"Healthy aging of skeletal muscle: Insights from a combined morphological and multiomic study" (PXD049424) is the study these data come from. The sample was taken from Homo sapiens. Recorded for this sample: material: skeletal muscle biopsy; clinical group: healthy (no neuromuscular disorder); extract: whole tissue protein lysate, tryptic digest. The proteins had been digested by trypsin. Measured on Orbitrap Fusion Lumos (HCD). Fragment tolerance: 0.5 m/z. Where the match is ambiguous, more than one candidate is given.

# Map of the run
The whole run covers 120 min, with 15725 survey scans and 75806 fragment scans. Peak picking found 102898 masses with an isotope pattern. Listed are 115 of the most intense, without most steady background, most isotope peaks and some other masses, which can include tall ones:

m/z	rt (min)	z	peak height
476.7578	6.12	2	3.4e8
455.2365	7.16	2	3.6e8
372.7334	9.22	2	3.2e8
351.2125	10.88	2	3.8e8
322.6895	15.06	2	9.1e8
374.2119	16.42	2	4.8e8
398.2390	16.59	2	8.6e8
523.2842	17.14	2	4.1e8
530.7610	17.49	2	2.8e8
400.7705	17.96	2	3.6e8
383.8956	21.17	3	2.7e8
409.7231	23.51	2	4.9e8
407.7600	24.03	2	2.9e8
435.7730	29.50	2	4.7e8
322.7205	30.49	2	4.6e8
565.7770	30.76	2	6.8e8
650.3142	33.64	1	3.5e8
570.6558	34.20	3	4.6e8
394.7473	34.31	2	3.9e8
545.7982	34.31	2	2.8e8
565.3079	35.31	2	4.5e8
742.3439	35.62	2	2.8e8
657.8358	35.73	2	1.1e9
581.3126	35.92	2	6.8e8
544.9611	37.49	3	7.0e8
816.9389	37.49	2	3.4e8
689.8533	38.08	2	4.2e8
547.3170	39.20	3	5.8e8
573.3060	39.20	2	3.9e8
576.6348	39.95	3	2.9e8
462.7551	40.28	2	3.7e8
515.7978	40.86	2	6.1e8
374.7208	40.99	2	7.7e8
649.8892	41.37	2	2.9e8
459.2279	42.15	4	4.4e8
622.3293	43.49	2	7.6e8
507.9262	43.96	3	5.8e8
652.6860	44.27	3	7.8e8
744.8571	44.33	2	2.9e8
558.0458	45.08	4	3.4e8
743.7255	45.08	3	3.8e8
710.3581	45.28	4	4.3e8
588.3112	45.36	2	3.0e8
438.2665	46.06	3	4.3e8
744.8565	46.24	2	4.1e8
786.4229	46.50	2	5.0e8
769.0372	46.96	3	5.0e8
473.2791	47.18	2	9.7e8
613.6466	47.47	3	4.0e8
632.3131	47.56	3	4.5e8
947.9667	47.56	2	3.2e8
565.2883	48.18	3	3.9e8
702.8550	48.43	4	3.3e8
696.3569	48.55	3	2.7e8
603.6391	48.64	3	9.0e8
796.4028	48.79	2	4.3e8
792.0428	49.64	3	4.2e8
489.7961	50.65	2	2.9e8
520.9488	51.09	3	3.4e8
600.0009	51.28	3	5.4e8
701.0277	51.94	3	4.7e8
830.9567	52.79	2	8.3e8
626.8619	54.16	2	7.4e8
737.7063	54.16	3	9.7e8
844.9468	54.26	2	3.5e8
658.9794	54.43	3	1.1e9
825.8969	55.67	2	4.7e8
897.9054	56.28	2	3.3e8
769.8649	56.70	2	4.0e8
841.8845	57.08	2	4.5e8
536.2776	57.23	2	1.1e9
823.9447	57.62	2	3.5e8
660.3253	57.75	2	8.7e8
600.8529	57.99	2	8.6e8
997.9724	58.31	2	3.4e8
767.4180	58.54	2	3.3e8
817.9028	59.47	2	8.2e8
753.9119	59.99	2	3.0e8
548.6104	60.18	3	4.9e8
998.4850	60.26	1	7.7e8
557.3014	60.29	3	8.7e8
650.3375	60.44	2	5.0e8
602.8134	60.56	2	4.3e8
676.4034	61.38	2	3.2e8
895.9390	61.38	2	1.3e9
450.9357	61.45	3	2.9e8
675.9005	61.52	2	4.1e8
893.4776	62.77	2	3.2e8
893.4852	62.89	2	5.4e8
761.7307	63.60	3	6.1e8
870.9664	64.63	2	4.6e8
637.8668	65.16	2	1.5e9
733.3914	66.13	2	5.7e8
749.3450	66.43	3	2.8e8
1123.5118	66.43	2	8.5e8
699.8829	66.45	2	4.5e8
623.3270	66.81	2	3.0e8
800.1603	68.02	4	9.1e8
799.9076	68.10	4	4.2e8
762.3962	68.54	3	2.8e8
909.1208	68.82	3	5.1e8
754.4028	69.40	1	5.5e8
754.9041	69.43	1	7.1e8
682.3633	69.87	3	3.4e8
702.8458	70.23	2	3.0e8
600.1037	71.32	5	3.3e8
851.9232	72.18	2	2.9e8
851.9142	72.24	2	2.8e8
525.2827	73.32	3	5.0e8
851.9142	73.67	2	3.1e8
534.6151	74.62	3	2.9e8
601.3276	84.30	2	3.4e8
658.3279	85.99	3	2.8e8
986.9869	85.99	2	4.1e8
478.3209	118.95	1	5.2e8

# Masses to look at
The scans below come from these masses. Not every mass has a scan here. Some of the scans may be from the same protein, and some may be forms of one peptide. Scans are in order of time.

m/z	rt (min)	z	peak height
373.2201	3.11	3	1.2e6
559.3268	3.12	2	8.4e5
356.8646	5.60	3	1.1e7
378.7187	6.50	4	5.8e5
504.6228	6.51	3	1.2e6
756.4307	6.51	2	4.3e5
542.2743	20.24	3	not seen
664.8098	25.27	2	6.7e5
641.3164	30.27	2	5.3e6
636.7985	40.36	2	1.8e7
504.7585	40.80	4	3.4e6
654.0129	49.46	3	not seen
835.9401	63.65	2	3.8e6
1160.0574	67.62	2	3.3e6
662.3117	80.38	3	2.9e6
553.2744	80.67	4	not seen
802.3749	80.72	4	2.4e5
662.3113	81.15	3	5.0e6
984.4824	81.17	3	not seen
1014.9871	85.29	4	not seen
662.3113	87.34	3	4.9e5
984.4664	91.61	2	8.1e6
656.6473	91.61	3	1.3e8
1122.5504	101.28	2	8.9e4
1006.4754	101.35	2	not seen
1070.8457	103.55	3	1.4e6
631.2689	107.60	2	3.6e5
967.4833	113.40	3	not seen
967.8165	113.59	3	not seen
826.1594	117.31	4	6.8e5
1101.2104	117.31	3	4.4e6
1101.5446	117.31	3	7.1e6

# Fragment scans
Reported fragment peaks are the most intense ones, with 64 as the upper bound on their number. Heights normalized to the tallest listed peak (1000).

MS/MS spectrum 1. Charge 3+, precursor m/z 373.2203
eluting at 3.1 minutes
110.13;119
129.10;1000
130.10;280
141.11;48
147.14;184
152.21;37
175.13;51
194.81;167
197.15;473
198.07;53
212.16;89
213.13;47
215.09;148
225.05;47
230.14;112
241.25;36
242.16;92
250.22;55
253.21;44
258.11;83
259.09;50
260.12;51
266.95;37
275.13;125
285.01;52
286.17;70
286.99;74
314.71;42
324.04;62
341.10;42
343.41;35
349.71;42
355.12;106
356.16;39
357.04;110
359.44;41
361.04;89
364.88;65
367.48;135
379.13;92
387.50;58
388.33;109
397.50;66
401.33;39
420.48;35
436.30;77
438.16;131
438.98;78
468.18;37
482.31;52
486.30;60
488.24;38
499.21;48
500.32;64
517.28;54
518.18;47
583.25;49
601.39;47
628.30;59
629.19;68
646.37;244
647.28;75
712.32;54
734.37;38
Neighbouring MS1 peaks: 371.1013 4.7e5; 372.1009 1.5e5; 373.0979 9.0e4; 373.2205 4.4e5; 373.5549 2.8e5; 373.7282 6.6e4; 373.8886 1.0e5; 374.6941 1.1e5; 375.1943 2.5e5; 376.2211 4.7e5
Labelled peaks:
147.14: y1
275.13: y2
388.33: y3
194.81: y3²⁺
517.28: y4
646.37: y5
438.16: y7²⁺
601.39: b5
129.10: y1-H2O
258.11: y2-NH3
215.09: a2
367.48: precursor-H2O³⁺
647.28: y5 iso1
Assignment: ELTKEELKK (confident, 99%)

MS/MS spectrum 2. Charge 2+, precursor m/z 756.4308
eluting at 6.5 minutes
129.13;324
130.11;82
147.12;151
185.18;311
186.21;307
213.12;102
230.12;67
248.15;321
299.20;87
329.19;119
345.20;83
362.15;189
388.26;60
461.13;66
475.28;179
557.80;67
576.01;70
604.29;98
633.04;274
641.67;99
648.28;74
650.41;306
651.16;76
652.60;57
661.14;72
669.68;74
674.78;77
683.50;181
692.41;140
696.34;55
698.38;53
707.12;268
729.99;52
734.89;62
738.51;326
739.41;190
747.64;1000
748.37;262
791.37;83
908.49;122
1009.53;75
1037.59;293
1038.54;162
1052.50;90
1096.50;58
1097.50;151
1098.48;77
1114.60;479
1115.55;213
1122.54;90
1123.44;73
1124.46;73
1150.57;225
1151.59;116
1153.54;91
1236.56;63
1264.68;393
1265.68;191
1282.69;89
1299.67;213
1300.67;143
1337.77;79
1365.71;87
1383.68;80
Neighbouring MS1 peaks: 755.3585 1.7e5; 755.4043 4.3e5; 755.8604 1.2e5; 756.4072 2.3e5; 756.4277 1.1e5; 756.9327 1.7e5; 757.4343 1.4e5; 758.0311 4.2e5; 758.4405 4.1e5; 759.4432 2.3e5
Labelled peaks:
147.12: y1
248.15: y2
362.15: y3
475.28: y4
604.29: y5
1114.60: y9
557.80: y9²⁺
1299.67: y11
650.41: y11²⁺
707.12: y12²⁺
213.12: b2
908.49: b8
1037.59: b9
1150.57: b10
576.01: b10²⁺
1264.68: b11
633.04: b11²⁺
1365.71: b12
683.50: b12²⁺
129.13: y1-H2O
230.12: y2-H2O
345.20: y3-NH3
1096.50: y9-H2O
1097.50: y9-NH3
1282.69: y11-NH3
185.18: a2
1009.53: a9
1337.77: a12
747.64: precursor-H2O²⁺
748.37: precursor-NH3²⁺
1038.54: b9 iso1
1098.48: y9-NH3 iso1
1115.55: y9 iso1
1151.59: b10 iso1
1265.68: b11 iso1
1300.67: y11 iso1
Assignment: VLGKPRQEELNTK (confident, 99%)

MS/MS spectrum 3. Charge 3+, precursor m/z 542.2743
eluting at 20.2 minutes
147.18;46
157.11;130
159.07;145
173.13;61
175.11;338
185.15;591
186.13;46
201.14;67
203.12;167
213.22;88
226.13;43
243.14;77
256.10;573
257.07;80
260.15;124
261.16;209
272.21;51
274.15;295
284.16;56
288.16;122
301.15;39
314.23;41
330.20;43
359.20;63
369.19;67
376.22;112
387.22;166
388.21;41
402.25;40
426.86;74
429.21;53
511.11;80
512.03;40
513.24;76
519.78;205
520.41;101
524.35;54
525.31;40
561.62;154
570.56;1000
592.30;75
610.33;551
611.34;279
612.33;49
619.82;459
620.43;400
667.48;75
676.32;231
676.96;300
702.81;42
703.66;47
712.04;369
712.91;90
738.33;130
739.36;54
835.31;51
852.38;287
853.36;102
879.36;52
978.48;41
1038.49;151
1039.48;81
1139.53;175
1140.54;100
Labelled peaks:
147.18: y1
261.16: y3
376.22: y4
513.24: y5
610.33: y6
738.33: y7
852.38: y8
426.86: y8²⁺
1038.49: y9
519.78: y9²⁺
1139.53: y10
570.56: y10²⁺
619.82: y11²⁺
676.32: y12²⁺
712.04: y13²⁺
203.12: b2
274.15: b3
387.22: b4
243.14: y3-H2O
592.30: y6-H2O
667.48: y12-H2O²⁺
256.10: b3-H2O
369.19: b4-H2O
175.11: a2
159.07: imm. W
388.21: b4 iso1
611.34: y6 iso1
739.36: y7 iso1
853.36: y8 iso1
1039.48: y9 iso1
1140.54: y10 iso1
Assignment: DSALVTWNKPHDGGK (fairly confident, 90%)

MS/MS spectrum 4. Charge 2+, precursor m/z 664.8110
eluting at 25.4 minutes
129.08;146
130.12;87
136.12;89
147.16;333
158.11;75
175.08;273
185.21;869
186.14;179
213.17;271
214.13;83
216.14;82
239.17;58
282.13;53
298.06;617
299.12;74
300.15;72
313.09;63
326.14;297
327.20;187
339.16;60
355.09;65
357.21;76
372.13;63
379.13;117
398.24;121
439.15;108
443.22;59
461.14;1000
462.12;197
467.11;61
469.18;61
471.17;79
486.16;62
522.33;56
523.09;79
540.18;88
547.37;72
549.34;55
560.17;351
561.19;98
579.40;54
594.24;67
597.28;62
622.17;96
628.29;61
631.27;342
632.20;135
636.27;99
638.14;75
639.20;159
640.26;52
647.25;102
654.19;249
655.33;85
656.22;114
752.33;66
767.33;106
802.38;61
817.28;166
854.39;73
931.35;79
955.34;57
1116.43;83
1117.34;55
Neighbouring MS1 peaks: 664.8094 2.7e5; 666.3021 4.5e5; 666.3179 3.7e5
Labelled peaks:
147.16: y1
298.06: y2
461.14: y3
560.17: y4
631.27: y5
817.28: y7
931.35: y8
1116.43: y10
213.17: b2
327.20: b3
398.24: b4
129.08: y1-H2O
443.22: y3-H2O
752.33: b8-NH3
185.21: a2
136.12: imm. Y
462.12: y3 iso1
561.19: y4 iso1
632.20: y5 iso1
1117.34: y10 iso1
Assignment: LVNANGEAVYC[Trioxidation]K (fairly confident, 90%)

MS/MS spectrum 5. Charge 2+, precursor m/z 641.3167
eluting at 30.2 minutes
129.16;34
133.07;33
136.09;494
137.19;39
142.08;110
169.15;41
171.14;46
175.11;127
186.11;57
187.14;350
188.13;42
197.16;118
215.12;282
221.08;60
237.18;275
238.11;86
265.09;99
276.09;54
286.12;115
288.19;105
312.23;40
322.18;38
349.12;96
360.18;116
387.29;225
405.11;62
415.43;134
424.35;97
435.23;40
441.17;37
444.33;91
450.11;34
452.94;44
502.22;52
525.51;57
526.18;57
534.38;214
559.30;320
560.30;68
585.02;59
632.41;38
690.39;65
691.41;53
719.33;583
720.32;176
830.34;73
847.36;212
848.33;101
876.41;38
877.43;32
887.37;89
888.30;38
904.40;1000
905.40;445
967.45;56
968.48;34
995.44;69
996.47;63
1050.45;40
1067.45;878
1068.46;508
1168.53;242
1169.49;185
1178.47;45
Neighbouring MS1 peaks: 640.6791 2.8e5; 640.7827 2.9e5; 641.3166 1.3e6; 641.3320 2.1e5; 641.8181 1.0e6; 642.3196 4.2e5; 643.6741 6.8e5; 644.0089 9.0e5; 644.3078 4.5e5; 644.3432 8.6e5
Labelled peaks:
175.11: y1
288.19: y2
387.29: y3
502.22: y4
559.30: y5
719.33: y6
847.36: y7
424.35: y7²⁺
904.40: y8
452.94: y8²⁺
1067.45: y9
534.38: y9²⁺
1168.53: y10
215.12: b2
435.23: b4
830.34: y7-NH3
415.43: y7-H2O²⁺
887.37: y8-NH3
1050.45: y9-NH3
197.16: b2-H2O
360.18: b3-H2O
187.14: a2
632.41: precursor-H2O²⁺
136.09: imm. Y
560.30: y5 iso1
720.32: y6 iso1
848.33: y7 iso1
888.30: y8-NH3 iso1
905.40: y8 iso1
1068.46: y9 iso1
1169.49: y10 iso1
Assignment: ITYGQC[Carbamidomethyl]GDVLR (confident, 99%)

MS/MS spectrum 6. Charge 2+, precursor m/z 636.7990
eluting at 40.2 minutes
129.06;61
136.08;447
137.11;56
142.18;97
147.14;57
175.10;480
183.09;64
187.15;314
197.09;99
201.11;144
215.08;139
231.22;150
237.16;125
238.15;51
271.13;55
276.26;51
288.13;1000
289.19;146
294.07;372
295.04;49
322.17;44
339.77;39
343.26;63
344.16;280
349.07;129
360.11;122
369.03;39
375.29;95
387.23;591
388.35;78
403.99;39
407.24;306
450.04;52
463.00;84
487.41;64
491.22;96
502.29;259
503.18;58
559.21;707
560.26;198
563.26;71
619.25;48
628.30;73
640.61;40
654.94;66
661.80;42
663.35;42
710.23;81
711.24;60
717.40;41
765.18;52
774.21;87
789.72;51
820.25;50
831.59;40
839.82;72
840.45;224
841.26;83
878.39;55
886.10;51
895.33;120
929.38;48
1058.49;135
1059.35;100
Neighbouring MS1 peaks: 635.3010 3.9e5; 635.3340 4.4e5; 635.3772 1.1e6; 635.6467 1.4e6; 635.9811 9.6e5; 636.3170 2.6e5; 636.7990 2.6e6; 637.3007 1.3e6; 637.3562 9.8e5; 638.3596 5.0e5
Against scan 5, the neutral mass is about 9.04 Da lighter. Recurring here: scan 5's b2, y1, y2, y3, y4 and y5. Shifted by that mass: scan 5's y6 to 710.23, y8 to 895.33, y9 to 1058.49.
Labelled peaks:
175.10: y1
288.13: y2
387.23: y3
502.29: y4
559.21: y5
710.23: y6
895.33: y8
1058.49: y9
215.08: b2
563.26: b5
820.25: y7-H2O
878.39: y8-NH3
197.09: b2-H2O
360.11: b3-H2O
187.15: a2
407.24: a4
136.08: imm. Y
388.35: y3 iso1
503.18: y4 iso1
560.26: y5 iso1
1059.35: y9 iso1
Assignment: ITYGQC[Trioxidation]GDVLR (fairly confident, 90%)

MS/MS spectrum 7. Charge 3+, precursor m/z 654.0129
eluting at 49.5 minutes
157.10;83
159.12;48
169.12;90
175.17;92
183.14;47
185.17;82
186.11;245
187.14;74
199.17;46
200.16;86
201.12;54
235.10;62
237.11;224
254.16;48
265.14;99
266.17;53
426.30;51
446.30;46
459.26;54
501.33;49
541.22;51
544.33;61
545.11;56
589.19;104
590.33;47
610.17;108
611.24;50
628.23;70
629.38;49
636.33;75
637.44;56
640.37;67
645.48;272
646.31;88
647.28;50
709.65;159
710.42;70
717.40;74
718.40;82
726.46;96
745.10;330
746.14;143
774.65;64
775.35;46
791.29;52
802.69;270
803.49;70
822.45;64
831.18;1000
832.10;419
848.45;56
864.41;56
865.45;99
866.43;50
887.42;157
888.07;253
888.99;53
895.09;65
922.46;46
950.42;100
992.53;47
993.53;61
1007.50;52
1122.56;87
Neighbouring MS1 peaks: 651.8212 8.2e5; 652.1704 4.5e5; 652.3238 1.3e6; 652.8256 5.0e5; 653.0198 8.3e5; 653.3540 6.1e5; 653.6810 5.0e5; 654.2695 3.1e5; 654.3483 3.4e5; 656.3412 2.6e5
Labelled peaks:
175.17: y1
544.33: y9²⁺
610.17: y10²⁺
645.48: y11²⁺
709.65: y12²⁺
745.10: y13²⁺
802.69: y14²⁺
831.18: y15²⁺
887.42: y16²⁺
186.11: b2
157.10: y1-H2O
169.12: b2-NH3
Assignment: ANIGDAQAMGQRPITFLR via the M+1 peak (fairly confident, 90%)

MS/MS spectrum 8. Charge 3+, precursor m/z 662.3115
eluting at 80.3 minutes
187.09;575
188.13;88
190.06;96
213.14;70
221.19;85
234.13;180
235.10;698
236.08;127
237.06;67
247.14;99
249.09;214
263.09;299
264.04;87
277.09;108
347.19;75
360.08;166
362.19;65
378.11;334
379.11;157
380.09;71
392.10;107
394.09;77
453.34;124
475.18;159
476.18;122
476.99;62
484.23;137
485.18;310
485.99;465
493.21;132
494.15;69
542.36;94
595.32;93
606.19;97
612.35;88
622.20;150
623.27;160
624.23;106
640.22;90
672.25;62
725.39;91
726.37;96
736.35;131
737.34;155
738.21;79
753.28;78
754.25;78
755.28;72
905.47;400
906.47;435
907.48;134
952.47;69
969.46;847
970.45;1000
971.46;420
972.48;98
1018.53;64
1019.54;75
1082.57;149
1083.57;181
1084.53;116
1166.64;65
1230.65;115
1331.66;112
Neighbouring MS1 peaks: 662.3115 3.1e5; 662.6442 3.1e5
Labelled peaks:
234.13: y2
347.19: y3
484.23: y4
726.37: y6
970.45: y8
485.99: y8²⁺
1083.57: y9
542.36: y9²⁺
362.19: y9³⁺
1230.65: y10
1331.66: y11
263.09: b2
378.11: b3
755.28: b6
595.32: y5-H2O
952.47: y8-H2O
360.08: b3-H2O
737.34: b6-H2O
235.10: a2
738.21: b6-H2O iso1
971.46: y8 iso1
1084.53: y9 iso1
Assignment: MMDFETFLPM[Oxidation]LQ[Deamidated]HISK (tentative, 55%); MMDFETFLP[Oxidation]MLQ[Deamidated]HISK (doubtful, 25%)
Positional isomers that this scan does not fully resolve.

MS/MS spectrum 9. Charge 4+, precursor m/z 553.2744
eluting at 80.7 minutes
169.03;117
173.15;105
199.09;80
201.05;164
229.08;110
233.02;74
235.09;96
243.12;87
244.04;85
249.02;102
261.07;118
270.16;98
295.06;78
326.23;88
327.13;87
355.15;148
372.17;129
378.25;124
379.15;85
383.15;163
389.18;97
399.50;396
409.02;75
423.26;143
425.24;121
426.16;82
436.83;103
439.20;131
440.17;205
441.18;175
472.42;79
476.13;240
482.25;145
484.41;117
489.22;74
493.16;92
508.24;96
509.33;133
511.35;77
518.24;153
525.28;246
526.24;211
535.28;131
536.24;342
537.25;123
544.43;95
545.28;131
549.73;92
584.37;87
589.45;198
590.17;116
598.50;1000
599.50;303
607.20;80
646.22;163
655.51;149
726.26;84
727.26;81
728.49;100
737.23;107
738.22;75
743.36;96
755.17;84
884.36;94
Labelled peaks:
261.07: y2
389.18: y3
589.45: y5
598.50: y10²⁺
399.50: y10³⁺
728.49: y12²⁺
378.25: b3
525.28: b4
884.36: b7-H2O
235.09: a2
Assignment: MMDFETFLPMLQHISKNK (confident, 99%)

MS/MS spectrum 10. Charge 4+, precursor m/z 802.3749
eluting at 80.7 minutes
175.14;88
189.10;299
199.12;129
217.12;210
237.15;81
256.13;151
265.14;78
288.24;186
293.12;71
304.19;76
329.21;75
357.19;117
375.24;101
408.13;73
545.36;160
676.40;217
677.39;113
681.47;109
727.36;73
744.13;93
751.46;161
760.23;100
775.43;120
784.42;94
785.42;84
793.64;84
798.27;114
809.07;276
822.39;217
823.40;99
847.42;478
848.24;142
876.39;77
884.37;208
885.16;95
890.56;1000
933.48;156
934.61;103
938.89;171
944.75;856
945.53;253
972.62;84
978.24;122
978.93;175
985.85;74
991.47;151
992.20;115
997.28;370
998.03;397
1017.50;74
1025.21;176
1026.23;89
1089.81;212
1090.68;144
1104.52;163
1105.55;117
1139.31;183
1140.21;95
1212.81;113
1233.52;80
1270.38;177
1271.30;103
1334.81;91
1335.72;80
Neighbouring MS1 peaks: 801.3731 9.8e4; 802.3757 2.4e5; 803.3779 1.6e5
Labelled peaks:
175.14: y1
288.24: y2
545.36: y5
676.40: y6
775.43: y7
876.39: y8
933.48: y9
1104.52: y11
1233.52: y12
681.47: y13²⁺
1025.21: y19²⁺
1089.81: y20²⁺
1139.31: y21²⁺
1212.81: y22²⁺
809.07: y22³⁺
1270.38: y23²⁺
847.42: y23³⁺
1334.81: y24²⁺
890.56: y24³⁺
944.75: y25³⁺
217.12: b2
375.24: b4
199.12: b2-H2O
256.13: b3-H2O
357.19: b4-H2O
189.10: a2
978.24: b17-H2O²⁺ or y26³⁺
677.39: y6 iso1
934.61: y9 iso1
1105.55: y11 iso1
Assignment: DTGTYEDFVEGLRVFDKEGNGTVMGAELR via the M+1 peak (tentative, 45%); DTGTYEDFVEGLRVFDKEGN[Deamidated]GTVMGAELR (doubtful, 35%)

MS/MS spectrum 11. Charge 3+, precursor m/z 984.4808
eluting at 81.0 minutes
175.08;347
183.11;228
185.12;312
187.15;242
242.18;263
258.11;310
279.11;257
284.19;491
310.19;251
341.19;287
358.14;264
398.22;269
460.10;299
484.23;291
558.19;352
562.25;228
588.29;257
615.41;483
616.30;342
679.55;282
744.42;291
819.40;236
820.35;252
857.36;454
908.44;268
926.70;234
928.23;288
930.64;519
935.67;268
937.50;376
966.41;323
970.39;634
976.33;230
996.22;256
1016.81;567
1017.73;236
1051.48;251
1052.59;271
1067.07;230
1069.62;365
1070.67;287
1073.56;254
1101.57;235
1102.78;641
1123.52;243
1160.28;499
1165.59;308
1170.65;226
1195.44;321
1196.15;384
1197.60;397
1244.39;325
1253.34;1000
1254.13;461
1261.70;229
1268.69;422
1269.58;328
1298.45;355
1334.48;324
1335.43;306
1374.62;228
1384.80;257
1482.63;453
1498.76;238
Labelled peaks:
558.19: y6
615.41: y7
744.42: y8
857.36: y9
970.39: y10
1069.62: y11
1197.60: y12
1268.69: y13
1498.76: y15
930.64: y18²⁺
1016.81: y20²⁺
1102.78: y22²⁺
1160.28: y23²⁺
1195.44: y24²⁺
1253.34: y25²⁺
1334.48: y26²⁺
284.19: b3
562.25: b5
1051.48: y11-H2O
1052.59: y11-NH3
1070.67: y11 iso1
1269.58: y13 iso1
Assignment: LGIYDADGDGDFDVDDAKVLLEGPSGVAK (confident, 99%)

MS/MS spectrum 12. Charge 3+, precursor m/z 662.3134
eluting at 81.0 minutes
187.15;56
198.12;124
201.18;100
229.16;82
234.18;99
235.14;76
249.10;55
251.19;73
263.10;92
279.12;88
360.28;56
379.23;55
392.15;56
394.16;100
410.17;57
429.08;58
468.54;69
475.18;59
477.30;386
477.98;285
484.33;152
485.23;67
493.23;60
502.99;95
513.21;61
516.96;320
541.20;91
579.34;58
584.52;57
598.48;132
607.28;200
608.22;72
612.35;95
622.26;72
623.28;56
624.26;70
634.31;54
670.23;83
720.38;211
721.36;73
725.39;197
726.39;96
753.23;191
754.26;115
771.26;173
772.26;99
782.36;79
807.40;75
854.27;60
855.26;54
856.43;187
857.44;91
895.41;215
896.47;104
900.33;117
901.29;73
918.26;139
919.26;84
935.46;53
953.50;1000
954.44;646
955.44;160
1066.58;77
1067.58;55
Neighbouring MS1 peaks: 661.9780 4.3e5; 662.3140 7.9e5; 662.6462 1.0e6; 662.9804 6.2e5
Labelled peaks:
234.18: y2
484.33: y4
612.35: y5
725.39: y6
856.43: y7
953.50: y8
477.30: y8²⁺
1066.58: y9
607.28: y10²⁺
279.12: b2
394.16: b3
541.20: b4
670.23: b5
771.26: b6
918.26: b7
935.46: y8-H2O
598.48: y10-H2O²⁺
753.23: b6-H2O
900.33: b7-H2O
513.21: a4
485.23: y4 iso1
726.39: y6 iso1
754.26: b6-H2O iso1
772.26: b6 iso1
857.44: y7 iso1
901.29: b7-H2O iso1
919.26: b7 iso1
954.44: y8 iso1
1067.58: y9 iso1
Assignment: M[Oxidation]MDFETFLPMLQHISK via the M+1 peak (leaning, 75%)

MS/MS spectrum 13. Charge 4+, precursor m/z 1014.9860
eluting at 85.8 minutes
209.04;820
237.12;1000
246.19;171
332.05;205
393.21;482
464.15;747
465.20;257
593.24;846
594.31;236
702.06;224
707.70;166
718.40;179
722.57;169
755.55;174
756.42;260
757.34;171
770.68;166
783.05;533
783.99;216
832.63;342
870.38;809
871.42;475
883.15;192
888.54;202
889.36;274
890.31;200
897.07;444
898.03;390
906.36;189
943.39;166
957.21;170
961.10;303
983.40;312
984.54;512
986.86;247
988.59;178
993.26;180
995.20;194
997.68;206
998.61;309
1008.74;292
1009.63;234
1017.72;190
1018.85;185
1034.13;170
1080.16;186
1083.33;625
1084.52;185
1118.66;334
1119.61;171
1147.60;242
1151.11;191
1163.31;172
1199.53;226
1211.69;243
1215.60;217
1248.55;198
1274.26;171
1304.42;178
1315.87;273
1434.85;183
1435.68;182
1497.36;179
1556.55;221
Labelled peaks:
246.19: y2
393.21: y3
464.15: y4
593.24: y5
756.42: y6
870.38: y7
983.40: y8
1274.26: y34³⁺
237.12: b2
718.40: b13²⁺
783.05: b14²⁺
832.63: b15²⁺
897.07: b16²⁺
961.10: b17²⁺
1017.72: b18²⁺
1083.33: b19²⁺
722.57: b19³⁺
1118.66: b20²⁺
1147.60: b21²⁺
889.36: b24³⁺
1304.42: b35³⁺
1008.74: b18-H2O²⁺
209.04: a2
465.20: y4 iso1
594.31: y5 iso1
871.42: y7 iso1
Assignment: HVLATLGERLTEDEVEKLMAGQEDSNGC[Trioxidation]INYEAFVK (leaning, 80%)

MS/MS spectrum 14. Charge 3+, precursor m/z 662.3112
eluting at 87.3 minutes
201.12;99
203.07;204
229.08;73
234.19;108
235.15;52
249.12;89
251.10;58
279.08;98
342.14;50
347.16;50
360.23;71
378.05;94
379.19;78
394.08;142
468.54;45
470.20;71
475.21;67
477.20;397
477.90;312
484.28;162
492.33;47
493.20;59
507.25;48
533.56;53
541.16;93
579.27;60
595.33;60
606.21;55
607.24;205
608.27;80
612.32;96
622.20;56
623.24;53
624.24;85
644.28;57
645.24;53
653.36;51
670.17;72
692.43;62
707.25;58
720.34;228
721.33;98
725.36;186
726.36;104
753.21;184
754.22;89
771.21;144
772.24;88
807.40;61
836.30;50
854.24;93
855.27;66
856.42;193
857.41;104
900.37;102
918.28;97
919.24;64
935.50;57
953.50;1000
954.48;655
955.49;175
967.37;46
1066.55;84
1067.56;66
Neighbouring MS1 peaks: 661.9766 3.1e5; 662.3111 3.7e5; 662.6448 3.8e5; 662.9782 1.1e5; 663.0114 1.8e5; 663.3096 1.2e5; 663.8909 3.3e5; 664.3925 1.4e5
Labelled peaks:
234.19: y2
347.16: y3
484.28: y4
612.32: y5
725.36: y6
856.42: y7
953.50: y8
477.20: y8²⁺
1066.55: y9
279.08: b2
394.08: b3
541.16: b4
670.17: b5
771.21: b6
918.28: b7
595.33: y5-NH3
935.50: y8-H2O
753.21: b6-H2O
900.37: b7-H2O
507.25: b8-H2O²⁺
251.10: a2
607.24: y10²⁺ or y15-H2O³⁺
726.36: y6 iso1
754.22: b6-H2O iso1
772.24: b6 iso1
857.41: y7 iso1
919.24: b7 iso1
954.48: y8 iso1
1067.56: y9 iso1
Assignment: M[Oxidation]MDFETFLPMLQHISK via the M+1 peak (leaning, 75%)

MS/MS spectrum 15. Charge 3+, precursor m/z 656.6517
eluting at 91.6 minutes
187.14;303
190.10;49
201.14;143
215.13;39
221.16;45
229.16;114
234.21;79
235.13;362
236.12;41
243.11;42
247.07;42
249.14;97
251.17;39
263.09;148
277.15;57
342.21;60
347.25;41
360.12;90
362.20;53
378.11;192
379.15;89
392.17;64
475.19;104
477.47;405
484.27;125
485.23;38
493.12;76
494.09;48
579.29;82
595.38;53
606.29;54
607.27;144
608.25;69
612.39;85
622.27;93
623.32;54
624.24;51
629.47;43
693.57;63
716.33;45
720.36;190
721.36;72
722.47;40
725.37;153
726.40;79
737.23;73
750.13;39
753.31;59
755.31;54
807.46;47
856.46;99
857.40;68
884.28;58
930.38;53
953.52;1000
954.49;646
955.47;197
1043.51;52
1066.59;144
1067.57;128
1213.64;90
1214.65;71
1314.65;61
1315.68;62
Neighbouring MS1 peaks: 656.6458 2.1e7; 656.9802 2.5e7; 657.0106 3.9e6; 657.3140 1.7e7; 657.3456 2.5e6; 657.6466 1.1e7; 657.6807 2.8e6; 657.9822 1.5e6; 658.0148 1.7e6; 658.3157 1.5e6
Relative to scan 9, the neutral mass is about 242.14 Da lighter. Shared peaks include that scan's b3. Shifted by that mass, divided by the ion's charge: scan 9's y5 to 347.25 (y3 here), y10²⁺ to 477.47 (y8²⁺ here).
Labelled peaks:
234.21: y2
347.25: y3
484.27: y4
612.39: y5
725.37: y6
856.46: y7
953.52: y8
477.47: y8²⁺
1066.59: y9
1213.64: y10
1314.65: y11
263.09: b2
378.11: b3
755.31: b6
622.27: b10²⁺
595.38: y5-NH3
360.12: b3-H2O
737.23: b6-H2O
884.28: b7-H2O
235.13: a2
607.27: y10²⁺ or y15-H2O³⁺
485.23: y4 iso1
726.40: y6 iso1
857.40: y7 iso1
954.49: y8 iso1
1214.65: y10 iso1
1315.68: y11 iso1
Assignment: MMDFETFLPMLQHISK (confident, 99%)

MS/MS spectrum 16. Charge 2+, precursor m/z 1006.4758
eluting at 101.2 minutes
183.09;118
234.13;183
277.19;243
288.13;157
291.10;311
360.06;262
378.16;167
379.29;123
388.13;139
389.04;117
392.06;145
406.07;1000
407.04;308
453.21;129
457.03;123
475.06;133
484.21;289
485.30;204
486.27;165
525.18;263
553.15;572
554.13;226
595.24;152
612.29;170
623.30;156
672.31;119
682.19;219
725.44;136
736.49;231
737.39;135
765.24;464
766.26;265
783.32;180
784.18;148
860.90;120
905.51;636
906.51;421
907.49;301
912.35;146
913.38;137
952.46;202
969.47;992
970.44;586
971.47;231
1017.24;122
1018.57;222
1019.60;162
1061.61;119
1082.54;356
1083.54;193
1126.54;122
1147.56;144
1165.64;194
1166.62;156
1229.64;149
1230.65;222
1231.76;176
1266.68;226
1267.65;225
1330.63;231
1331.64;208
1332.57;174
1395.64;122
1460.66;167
Labelled peaks:
234.13: y2
484.21: y4
612.29: y5
725.44: y6
969.47: y8
1082.54: y9
1229.64: y10
1330.63: y11
291.10: b2
406.07: b3
553.15: b4
682.19: b5
783.32: b6
595.24: y5-NH3
952.46: y8-NH3
388.13: b3-H2O
765.24: b6-H2O
912.35: b7-H2O
378.16: a3
525.18: a4
407.04: b3 iso1
554.13: b4 iso1
766.26: b6-H2O iso1
970.44: y8 iso1
1083.54: y9 iso1
1331.64: y11 iso1
Assignment: [Formyl]-MMDFETFLPM[Oxidation]LQHISK (tentative, 50%); [Formyl]-MMDFETFLP[Oxidation]MLQHISK (doubtful, 35%)
Positional isomers that this scan does not fully resolve.

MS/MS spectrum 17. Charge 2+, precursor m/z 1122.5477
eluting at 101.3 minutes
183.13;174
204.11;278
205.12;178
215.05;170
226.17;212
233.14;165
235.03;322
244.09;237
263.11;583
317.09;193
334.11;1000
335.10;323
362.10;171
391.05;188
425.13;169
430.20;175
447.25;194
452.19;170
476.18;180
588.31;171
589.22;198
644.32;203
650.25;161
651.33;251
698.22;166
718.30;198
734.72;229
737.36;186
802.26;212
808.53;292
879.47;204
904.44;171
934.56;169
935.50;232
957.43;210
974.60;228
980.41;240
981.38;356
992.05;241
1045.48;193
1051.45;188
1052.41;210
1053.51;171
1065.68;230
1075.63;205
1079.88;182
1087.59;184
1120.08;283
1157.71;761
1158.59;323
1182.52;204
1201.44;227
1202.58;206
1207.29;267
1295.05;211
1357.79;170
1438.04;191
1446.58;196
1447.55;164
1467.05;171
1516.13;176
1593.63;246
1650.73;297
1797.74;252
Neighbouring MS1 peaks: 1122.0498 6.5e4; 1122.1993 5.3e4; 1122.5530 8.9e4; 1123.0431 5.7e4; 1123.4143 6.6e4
Labelled peaks:
204.11: y2
317.09: y3
430.20: y4
588.31: y6
974.60: y9
1087.59: y10
1202.58: y11
1446.58: y13
1593.63: y14
1650.73: y15
263.11: b2
334.11: b3
447.25: b4
651.33: b6
957.43: y9-NH3
235.03: a2
1797.74: y16 or b16-NH3
1447.55: y13 iso1
Assignment: DFAIFGFDEDLQQ[Deamidated]EGTLLGK (tentative, 45%); DFAIFGFDEDLQ[Deamidated]QEGTLLGK (doubtful, 20%)
Positional isomers that this scan does not fully resolve.

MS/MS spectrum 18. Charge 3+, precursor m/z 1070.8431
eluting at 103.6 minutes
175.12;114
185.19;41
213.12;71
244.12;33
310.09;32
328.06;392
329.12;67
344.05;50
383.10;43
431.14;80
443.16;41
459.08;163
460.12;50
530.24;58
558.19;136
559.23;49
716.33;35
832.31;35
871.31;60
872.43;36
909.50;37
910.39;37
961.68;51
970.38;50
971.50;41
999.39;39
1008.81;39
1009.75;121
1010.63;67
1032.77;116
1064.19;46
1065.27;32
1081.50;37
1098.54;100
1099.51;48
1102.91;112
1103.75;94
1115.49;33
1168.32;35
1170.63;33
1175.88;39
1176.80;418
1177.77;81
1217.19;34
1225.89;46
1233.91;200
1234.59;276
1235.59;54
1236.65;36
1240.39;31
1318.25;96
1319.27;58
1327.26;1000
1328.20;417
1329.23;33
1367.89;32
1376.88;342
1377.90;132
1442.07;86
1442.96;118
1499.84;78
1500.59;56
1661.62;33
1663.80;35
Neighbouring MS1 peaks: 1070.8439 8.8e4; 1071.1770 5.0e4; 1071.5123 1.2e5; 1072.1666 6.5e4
Labelled peaks:
175.12: y1
871.31: y7
970.38: y8
1009.75: y17²⁺
1102.91: y18²⁺
1176.80: y19²⁺
1234.59: y20²⁺
1327.26: y21²⁺
1376.88: y22²⁺
1442.07: y23²⁺
1499.84: y24²⁺
1032.77: y25³⁺
213.12: b2
328.06: b3
459.08: b4
558.19: b5
1170.63: b19²⁺
1081.50: y9-H2O
1318.25: y21-H2O²⁺
310.09: b3-H2O
185.19: a2
431.14: a4
530.24: a5
460.12: b4 iso1
559.23: b5 iso1
872.43: y7 iso1
Assignment: DPDMVWDFWSLRPESLHQ[Deamidated]VSFLFSDR (tentative, 55%)

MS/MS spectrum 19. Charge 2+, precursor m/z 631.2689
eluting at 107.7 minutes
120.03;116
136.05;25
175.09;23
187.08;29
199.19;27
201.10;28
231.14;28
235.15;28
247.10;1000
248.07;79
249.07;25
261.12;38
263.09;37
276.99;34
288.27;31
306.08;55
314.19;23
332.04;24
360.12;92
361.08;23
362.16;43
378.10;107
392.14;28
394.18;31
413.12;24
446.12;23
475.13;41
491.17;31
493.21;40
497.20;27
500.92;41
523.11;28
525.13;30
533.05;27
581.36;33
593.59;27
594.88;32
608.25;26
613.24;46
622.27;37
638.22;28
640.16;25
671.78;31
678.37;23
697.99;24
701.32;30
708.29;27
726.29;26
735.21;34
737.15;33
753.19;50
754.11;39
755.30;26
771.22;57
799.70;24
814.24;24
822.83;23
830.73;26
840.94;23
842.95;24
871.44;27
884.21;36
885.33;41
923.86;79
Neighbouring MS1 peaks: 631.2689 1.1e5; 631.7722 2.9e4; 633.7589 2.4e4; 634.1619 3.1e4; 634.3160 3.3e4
Against scan 15, this peptide measures about 706.41 Da lighter. Recurring here: that scan's b2 and b3. Shifted by that mass: scan 15's y8 to 247.10 (y2 here), y9 to 360.12 (y3 here), y11 to 608.25 (y5 here).
Labelled peaks:
247.10: y2
360.12: y3
608.25: y5
263.09: b2
378.10: b3
525.13: b4
235.15: a2
497.20: a4
120.03: imm. F
Assignment: MMDFETFLPM (confident, 99%)

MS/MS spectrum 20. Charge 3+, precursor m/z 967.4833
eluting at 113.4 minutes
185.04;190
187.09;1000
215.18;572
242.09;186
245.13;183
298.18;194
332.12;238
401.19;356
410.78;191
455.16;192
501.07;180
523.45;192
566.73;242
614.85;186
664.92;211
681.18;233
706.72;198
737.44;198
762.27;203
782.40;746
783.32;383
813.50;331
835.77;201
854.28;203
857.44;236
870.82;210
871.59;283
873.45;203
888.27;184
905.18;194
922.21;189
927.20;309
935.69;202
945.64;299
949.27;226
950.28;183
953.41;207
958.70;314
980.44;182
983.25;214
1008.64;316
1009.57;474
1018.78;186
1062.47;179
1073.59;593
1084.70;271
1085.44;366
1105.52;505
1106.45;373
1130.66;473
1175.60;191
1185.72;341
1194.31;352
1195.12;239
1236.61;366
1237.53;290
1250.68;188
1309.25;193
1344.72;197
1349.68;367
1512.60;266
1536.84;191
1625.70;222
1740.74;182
Labelled peaks:
782.40: y6
1105.52: y8
1236.61: y9
1349.68: y10
1512.60: y11
1625.70: y12
813.50: y12²⁺
1740.74: y13
870.82: y13²⁺
927.20: y14²⁺
1073.59: y16²⁺
1194.31: y18²⁺
1250.68: y19²⁺
215.18: b2
401.19: b4
737.44: b7-H2O
187.09: a2
783.32: y6 iso1
1106.45: y8 iso1
1237.53: y9 iso1
Assignment: TLADLQLEYLDLYLMHWPYAFER (confident, 99%)

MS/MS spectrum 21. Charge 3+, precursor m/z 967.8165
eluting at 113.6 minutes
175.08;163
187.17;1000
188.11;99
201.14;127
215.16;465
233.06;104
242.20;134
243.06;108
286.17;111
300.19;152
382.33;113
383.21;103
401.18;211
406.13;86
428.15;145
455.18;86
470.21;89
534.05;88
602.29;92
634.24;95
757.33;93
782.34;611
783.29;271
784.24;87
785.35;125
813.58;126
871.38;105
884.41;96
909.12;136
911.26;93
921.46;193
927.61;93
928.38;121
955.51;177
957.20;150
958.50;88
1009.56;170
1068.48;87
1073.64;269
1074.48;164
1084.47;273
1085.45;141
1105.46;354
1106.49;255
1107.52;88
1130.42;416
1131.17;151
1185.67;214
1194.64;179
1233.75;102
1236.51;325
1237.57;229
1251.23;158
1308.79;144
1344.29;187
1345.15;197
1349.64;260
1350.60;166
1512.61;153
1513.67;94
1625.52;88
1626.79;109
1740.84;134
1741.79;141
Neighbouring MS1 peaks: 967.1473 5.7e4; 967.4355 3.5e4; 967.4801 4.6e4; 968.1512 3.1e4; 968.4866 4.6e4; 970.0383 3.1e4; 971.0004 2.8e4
Labelled peaks: none
Assignment: no reliable match

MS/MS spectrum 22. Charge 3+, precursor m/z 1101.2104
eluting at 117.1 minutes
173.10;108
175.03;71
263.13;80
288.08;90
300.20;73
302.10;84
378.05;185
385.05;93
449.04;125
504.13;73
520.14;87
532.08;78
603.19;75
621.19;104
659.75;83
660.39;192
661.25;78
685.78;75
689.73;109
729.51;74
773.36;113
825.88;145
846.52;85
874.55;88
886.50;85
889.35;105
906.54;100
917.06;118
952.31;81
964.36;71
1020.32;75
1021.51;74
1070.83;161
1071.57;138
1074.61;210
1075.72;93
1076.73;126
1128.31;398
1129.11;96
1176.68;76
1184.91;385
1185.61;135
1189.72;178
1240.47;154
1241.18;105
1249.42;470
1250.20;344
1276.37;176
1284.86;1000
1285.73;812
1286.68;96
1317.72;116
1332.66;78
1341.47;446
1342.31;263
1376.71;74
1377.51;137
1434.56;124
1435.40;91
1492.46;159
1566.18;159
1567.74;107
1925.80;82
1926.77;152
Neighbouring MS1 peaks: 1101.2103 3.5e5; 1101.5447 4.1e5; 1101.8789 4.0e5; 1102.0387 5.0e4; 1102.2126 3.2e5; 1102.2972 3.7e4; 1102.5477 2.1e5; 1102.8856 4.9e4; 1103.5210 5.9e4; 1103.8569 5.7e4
Labelled peaks:
175.03: y1
288.08: y2
660.39: y5
773.36: y6
886.50: y7
1074.61: y9
1189.72: y10
1317.72: y11
659.75: y11²⁺
1567.74: y13
906.54: y15²⁺
1925.80: y16
1020.32: y17²⁺
1070.83: y18²⁺
1128.31: y19²⁺
1184.91: y20²⁺
1249.42: y21²⁺
1284.86: y22²⁺
1341.47: y23²⁺
1434.56: y25²⁺
173.10: b2
621.19: b6
302.10: b3-H2O
532.08: b5-H2O
603.19: b6-H2O
1240.47: y21-H2O²⁺ or y21-NH3²⁺
661.25: y5 iso1
1075.72: y9 iso1
Assignment: TAFDDAIAELDTLNEDSYKDSTLIMQLLR (confident, 99%)

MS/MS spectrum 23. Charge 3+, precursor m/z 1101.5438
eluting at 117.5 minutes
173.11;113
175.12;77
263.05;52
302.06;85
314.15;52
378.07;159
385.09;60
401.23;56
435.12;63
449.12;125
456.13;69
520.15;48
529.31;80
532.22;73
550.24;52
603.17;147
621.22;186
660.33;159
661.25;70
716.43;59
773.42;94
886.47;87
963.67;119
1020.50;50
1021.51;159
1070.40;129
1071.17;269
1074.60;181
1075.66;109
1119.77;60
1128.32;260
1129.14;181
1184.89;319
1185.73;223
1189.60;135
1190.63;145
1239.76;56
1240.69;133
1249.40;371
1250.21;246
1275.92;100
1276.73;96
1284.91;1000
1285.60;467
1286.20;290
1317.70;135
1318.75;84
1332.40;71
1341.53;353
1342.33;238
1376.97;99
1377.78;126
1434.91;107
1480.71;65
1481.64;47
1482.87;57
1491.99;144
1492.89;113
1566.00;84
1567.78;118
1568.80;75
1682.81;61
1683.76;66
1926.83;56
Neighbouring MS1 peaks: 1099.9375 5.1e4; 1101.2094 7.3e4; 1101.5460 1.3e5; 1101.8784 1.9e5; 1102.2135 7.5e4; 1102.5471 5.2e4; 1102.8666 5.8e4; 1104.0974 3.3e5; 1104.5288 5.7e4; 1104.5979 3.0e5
Labelled peaks:
175.12: y1
401.23: y3
529.31: y4
660.33: y5
773.42: y6
886.47: y7
1074.60: y9
1189.60: y10
1317.70: y11
1480.71: y12
1567.78: y13
1682.81: y14
963.67: y16²⁺
1020.50: y17²⁺
1070.40: y18²⁺
1128.32: y19²⁺
1184.89: y20²⁺
1249.40: y21²⁺
1284.91: y22²⁺
1341.53: y23²⁺
1376.97: y24²⁺
1491.99: y26²⁺
173.11: b2
435.12: b4
550.24: b5
621.22: b6
1482.87: y26-H2O²⁺
302.06: b3-H2O
532.22: b5-H2O
603.17: b6-H2O
716.43: b7-H2O
661.25: y5 iso1
1075.66: y9 iso1
1318.75: y11 iso1
1481.64: y12 iso1
1568.80: y13 iso1
1683.76: y14 iso1
Assignment: TAFDDAIAELDTLNEDSYKDSTLIMQLLR via the M+1 peak (leaning, 65%); TAFDDAIAELDTLN[Deamidated]EDSYKDSTLIMQLLR (doubtful, 20%)

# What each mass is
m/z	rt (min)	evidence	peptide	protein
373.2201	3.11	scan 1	ELTKEELKK	ASPH
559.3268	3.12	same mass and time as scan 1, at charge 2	ELTKEELKK	ASPH
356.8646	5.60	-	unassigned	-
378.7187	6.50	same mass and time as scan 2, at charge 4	VLGKPRQEELNTK	MYL3
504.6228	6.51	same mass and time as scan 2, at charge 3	VLGKPRQEELNTK	MYL3
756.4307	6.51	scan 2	VLGKPRQEELNTK	MYL3
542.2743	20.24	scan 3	DSALVTWNKPHDGGK	-
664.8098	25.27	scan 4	LVNANGEAVYC[Trioxidation]K	CAT
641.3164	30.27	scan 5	ITYGQC[Carbamidomethyl]GDVLR	MYL3 (or a close relative)
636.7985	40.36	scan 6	ITYGQC[Trioxidation]GDVLR	MYL3 (or a close relative)
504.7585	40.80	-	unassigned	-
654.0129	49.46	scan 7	ANIGDAQAMGQRPITFLR via the M+1 peak	GPT
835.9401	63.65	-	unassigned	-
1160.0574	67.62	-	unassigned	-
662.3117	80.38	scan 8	MMDFETFLPM[Oxidation]LQ[Deamidated]HISK (uncertain)	MYL3, if the peptide is right
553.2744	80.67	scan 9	MMDFETFLPMLQHISKNK	MYL3
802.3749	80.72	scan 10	DTGTYEDFVEGLRVFDKEGNGTVMGAELR via the M+1 peak (only a guess)	MYL3, if the peptide is right
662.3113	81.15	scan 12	M[Oxidation]MDFETFLPMLQHISK via the M+1 peak (uncertain)	MYL3, if the peptide is right
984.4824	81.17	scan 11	LGIYDADGDGDFDVDDAKVLLEGPSGVAK	ASPH
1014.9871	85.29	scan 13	HVLATLGERLTEDEVEKLMAGQEDSNGC[Trioxidation]INYEAFVK (uncertain)	MYL3, if the peptide is right
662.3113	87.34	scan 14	M[Oxidation]MDFETFLPMLQHISK via the M+1 peak (uncertain)	MYL3, if the peptide is right
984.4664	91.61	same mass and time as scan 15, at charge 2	MMDFETFLPMLQHISK	MYL3
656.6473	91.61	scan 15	MMDFETFLPMLQHISK	MYL3
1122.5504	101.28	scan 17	DFAIFGFDEDLQQ[Deamidated]EGTLLGK (only a guess)	SUN2, if the peptide is right
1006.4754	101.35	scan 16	[Formyl]-MMDFETFLPM[Oxidation]LQHISK (site uncertain)	MYL3
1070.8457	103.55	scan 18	DPDMVWDFWSLRPESLHQ[Deamidated]VSFLFSDR (uncertain)	CAT, if the peptide is right
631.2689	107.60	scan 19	MMDFETFLPM	MYL3
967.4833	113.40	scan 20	TLADLQLEYLDLYLMHWPYAFER	AKR1A1
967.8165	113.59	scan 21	unassigned	-
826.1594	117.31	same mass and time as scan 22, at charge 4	TAFDDAIAELDTLNEDSYKDSTLIMQLLR	YWHAG
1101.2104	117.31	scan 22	TAFDDAIAELDTLNEDSYKDSTLIMQLLR	YWHAG
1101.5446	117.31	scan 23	TAFDDAIAELDTLNEDSYKDSTLIMQLLR via the M+1 peak (modification uncertain)	YWHAG

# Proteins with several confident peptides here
- Scans 1 and 11: 2 peptides of Isoform 3 of Aspartyl/asparaginyl beta-hydroxylase (ASPH, Q12797-3). These scans cover residues 73-101 and 110-118 of its 225 residues.
- Scans 2, 5, 6, 9, 15, 16 and 19: 5 peptides of Myosin light chain 3 (MYL3, P08590). These scans cover residues 71-81 and 95-125 of its 195 residues. 1 of the peptides could also come from a close relative. Scans 8, 10, 12, 13 and 14 may belong here too.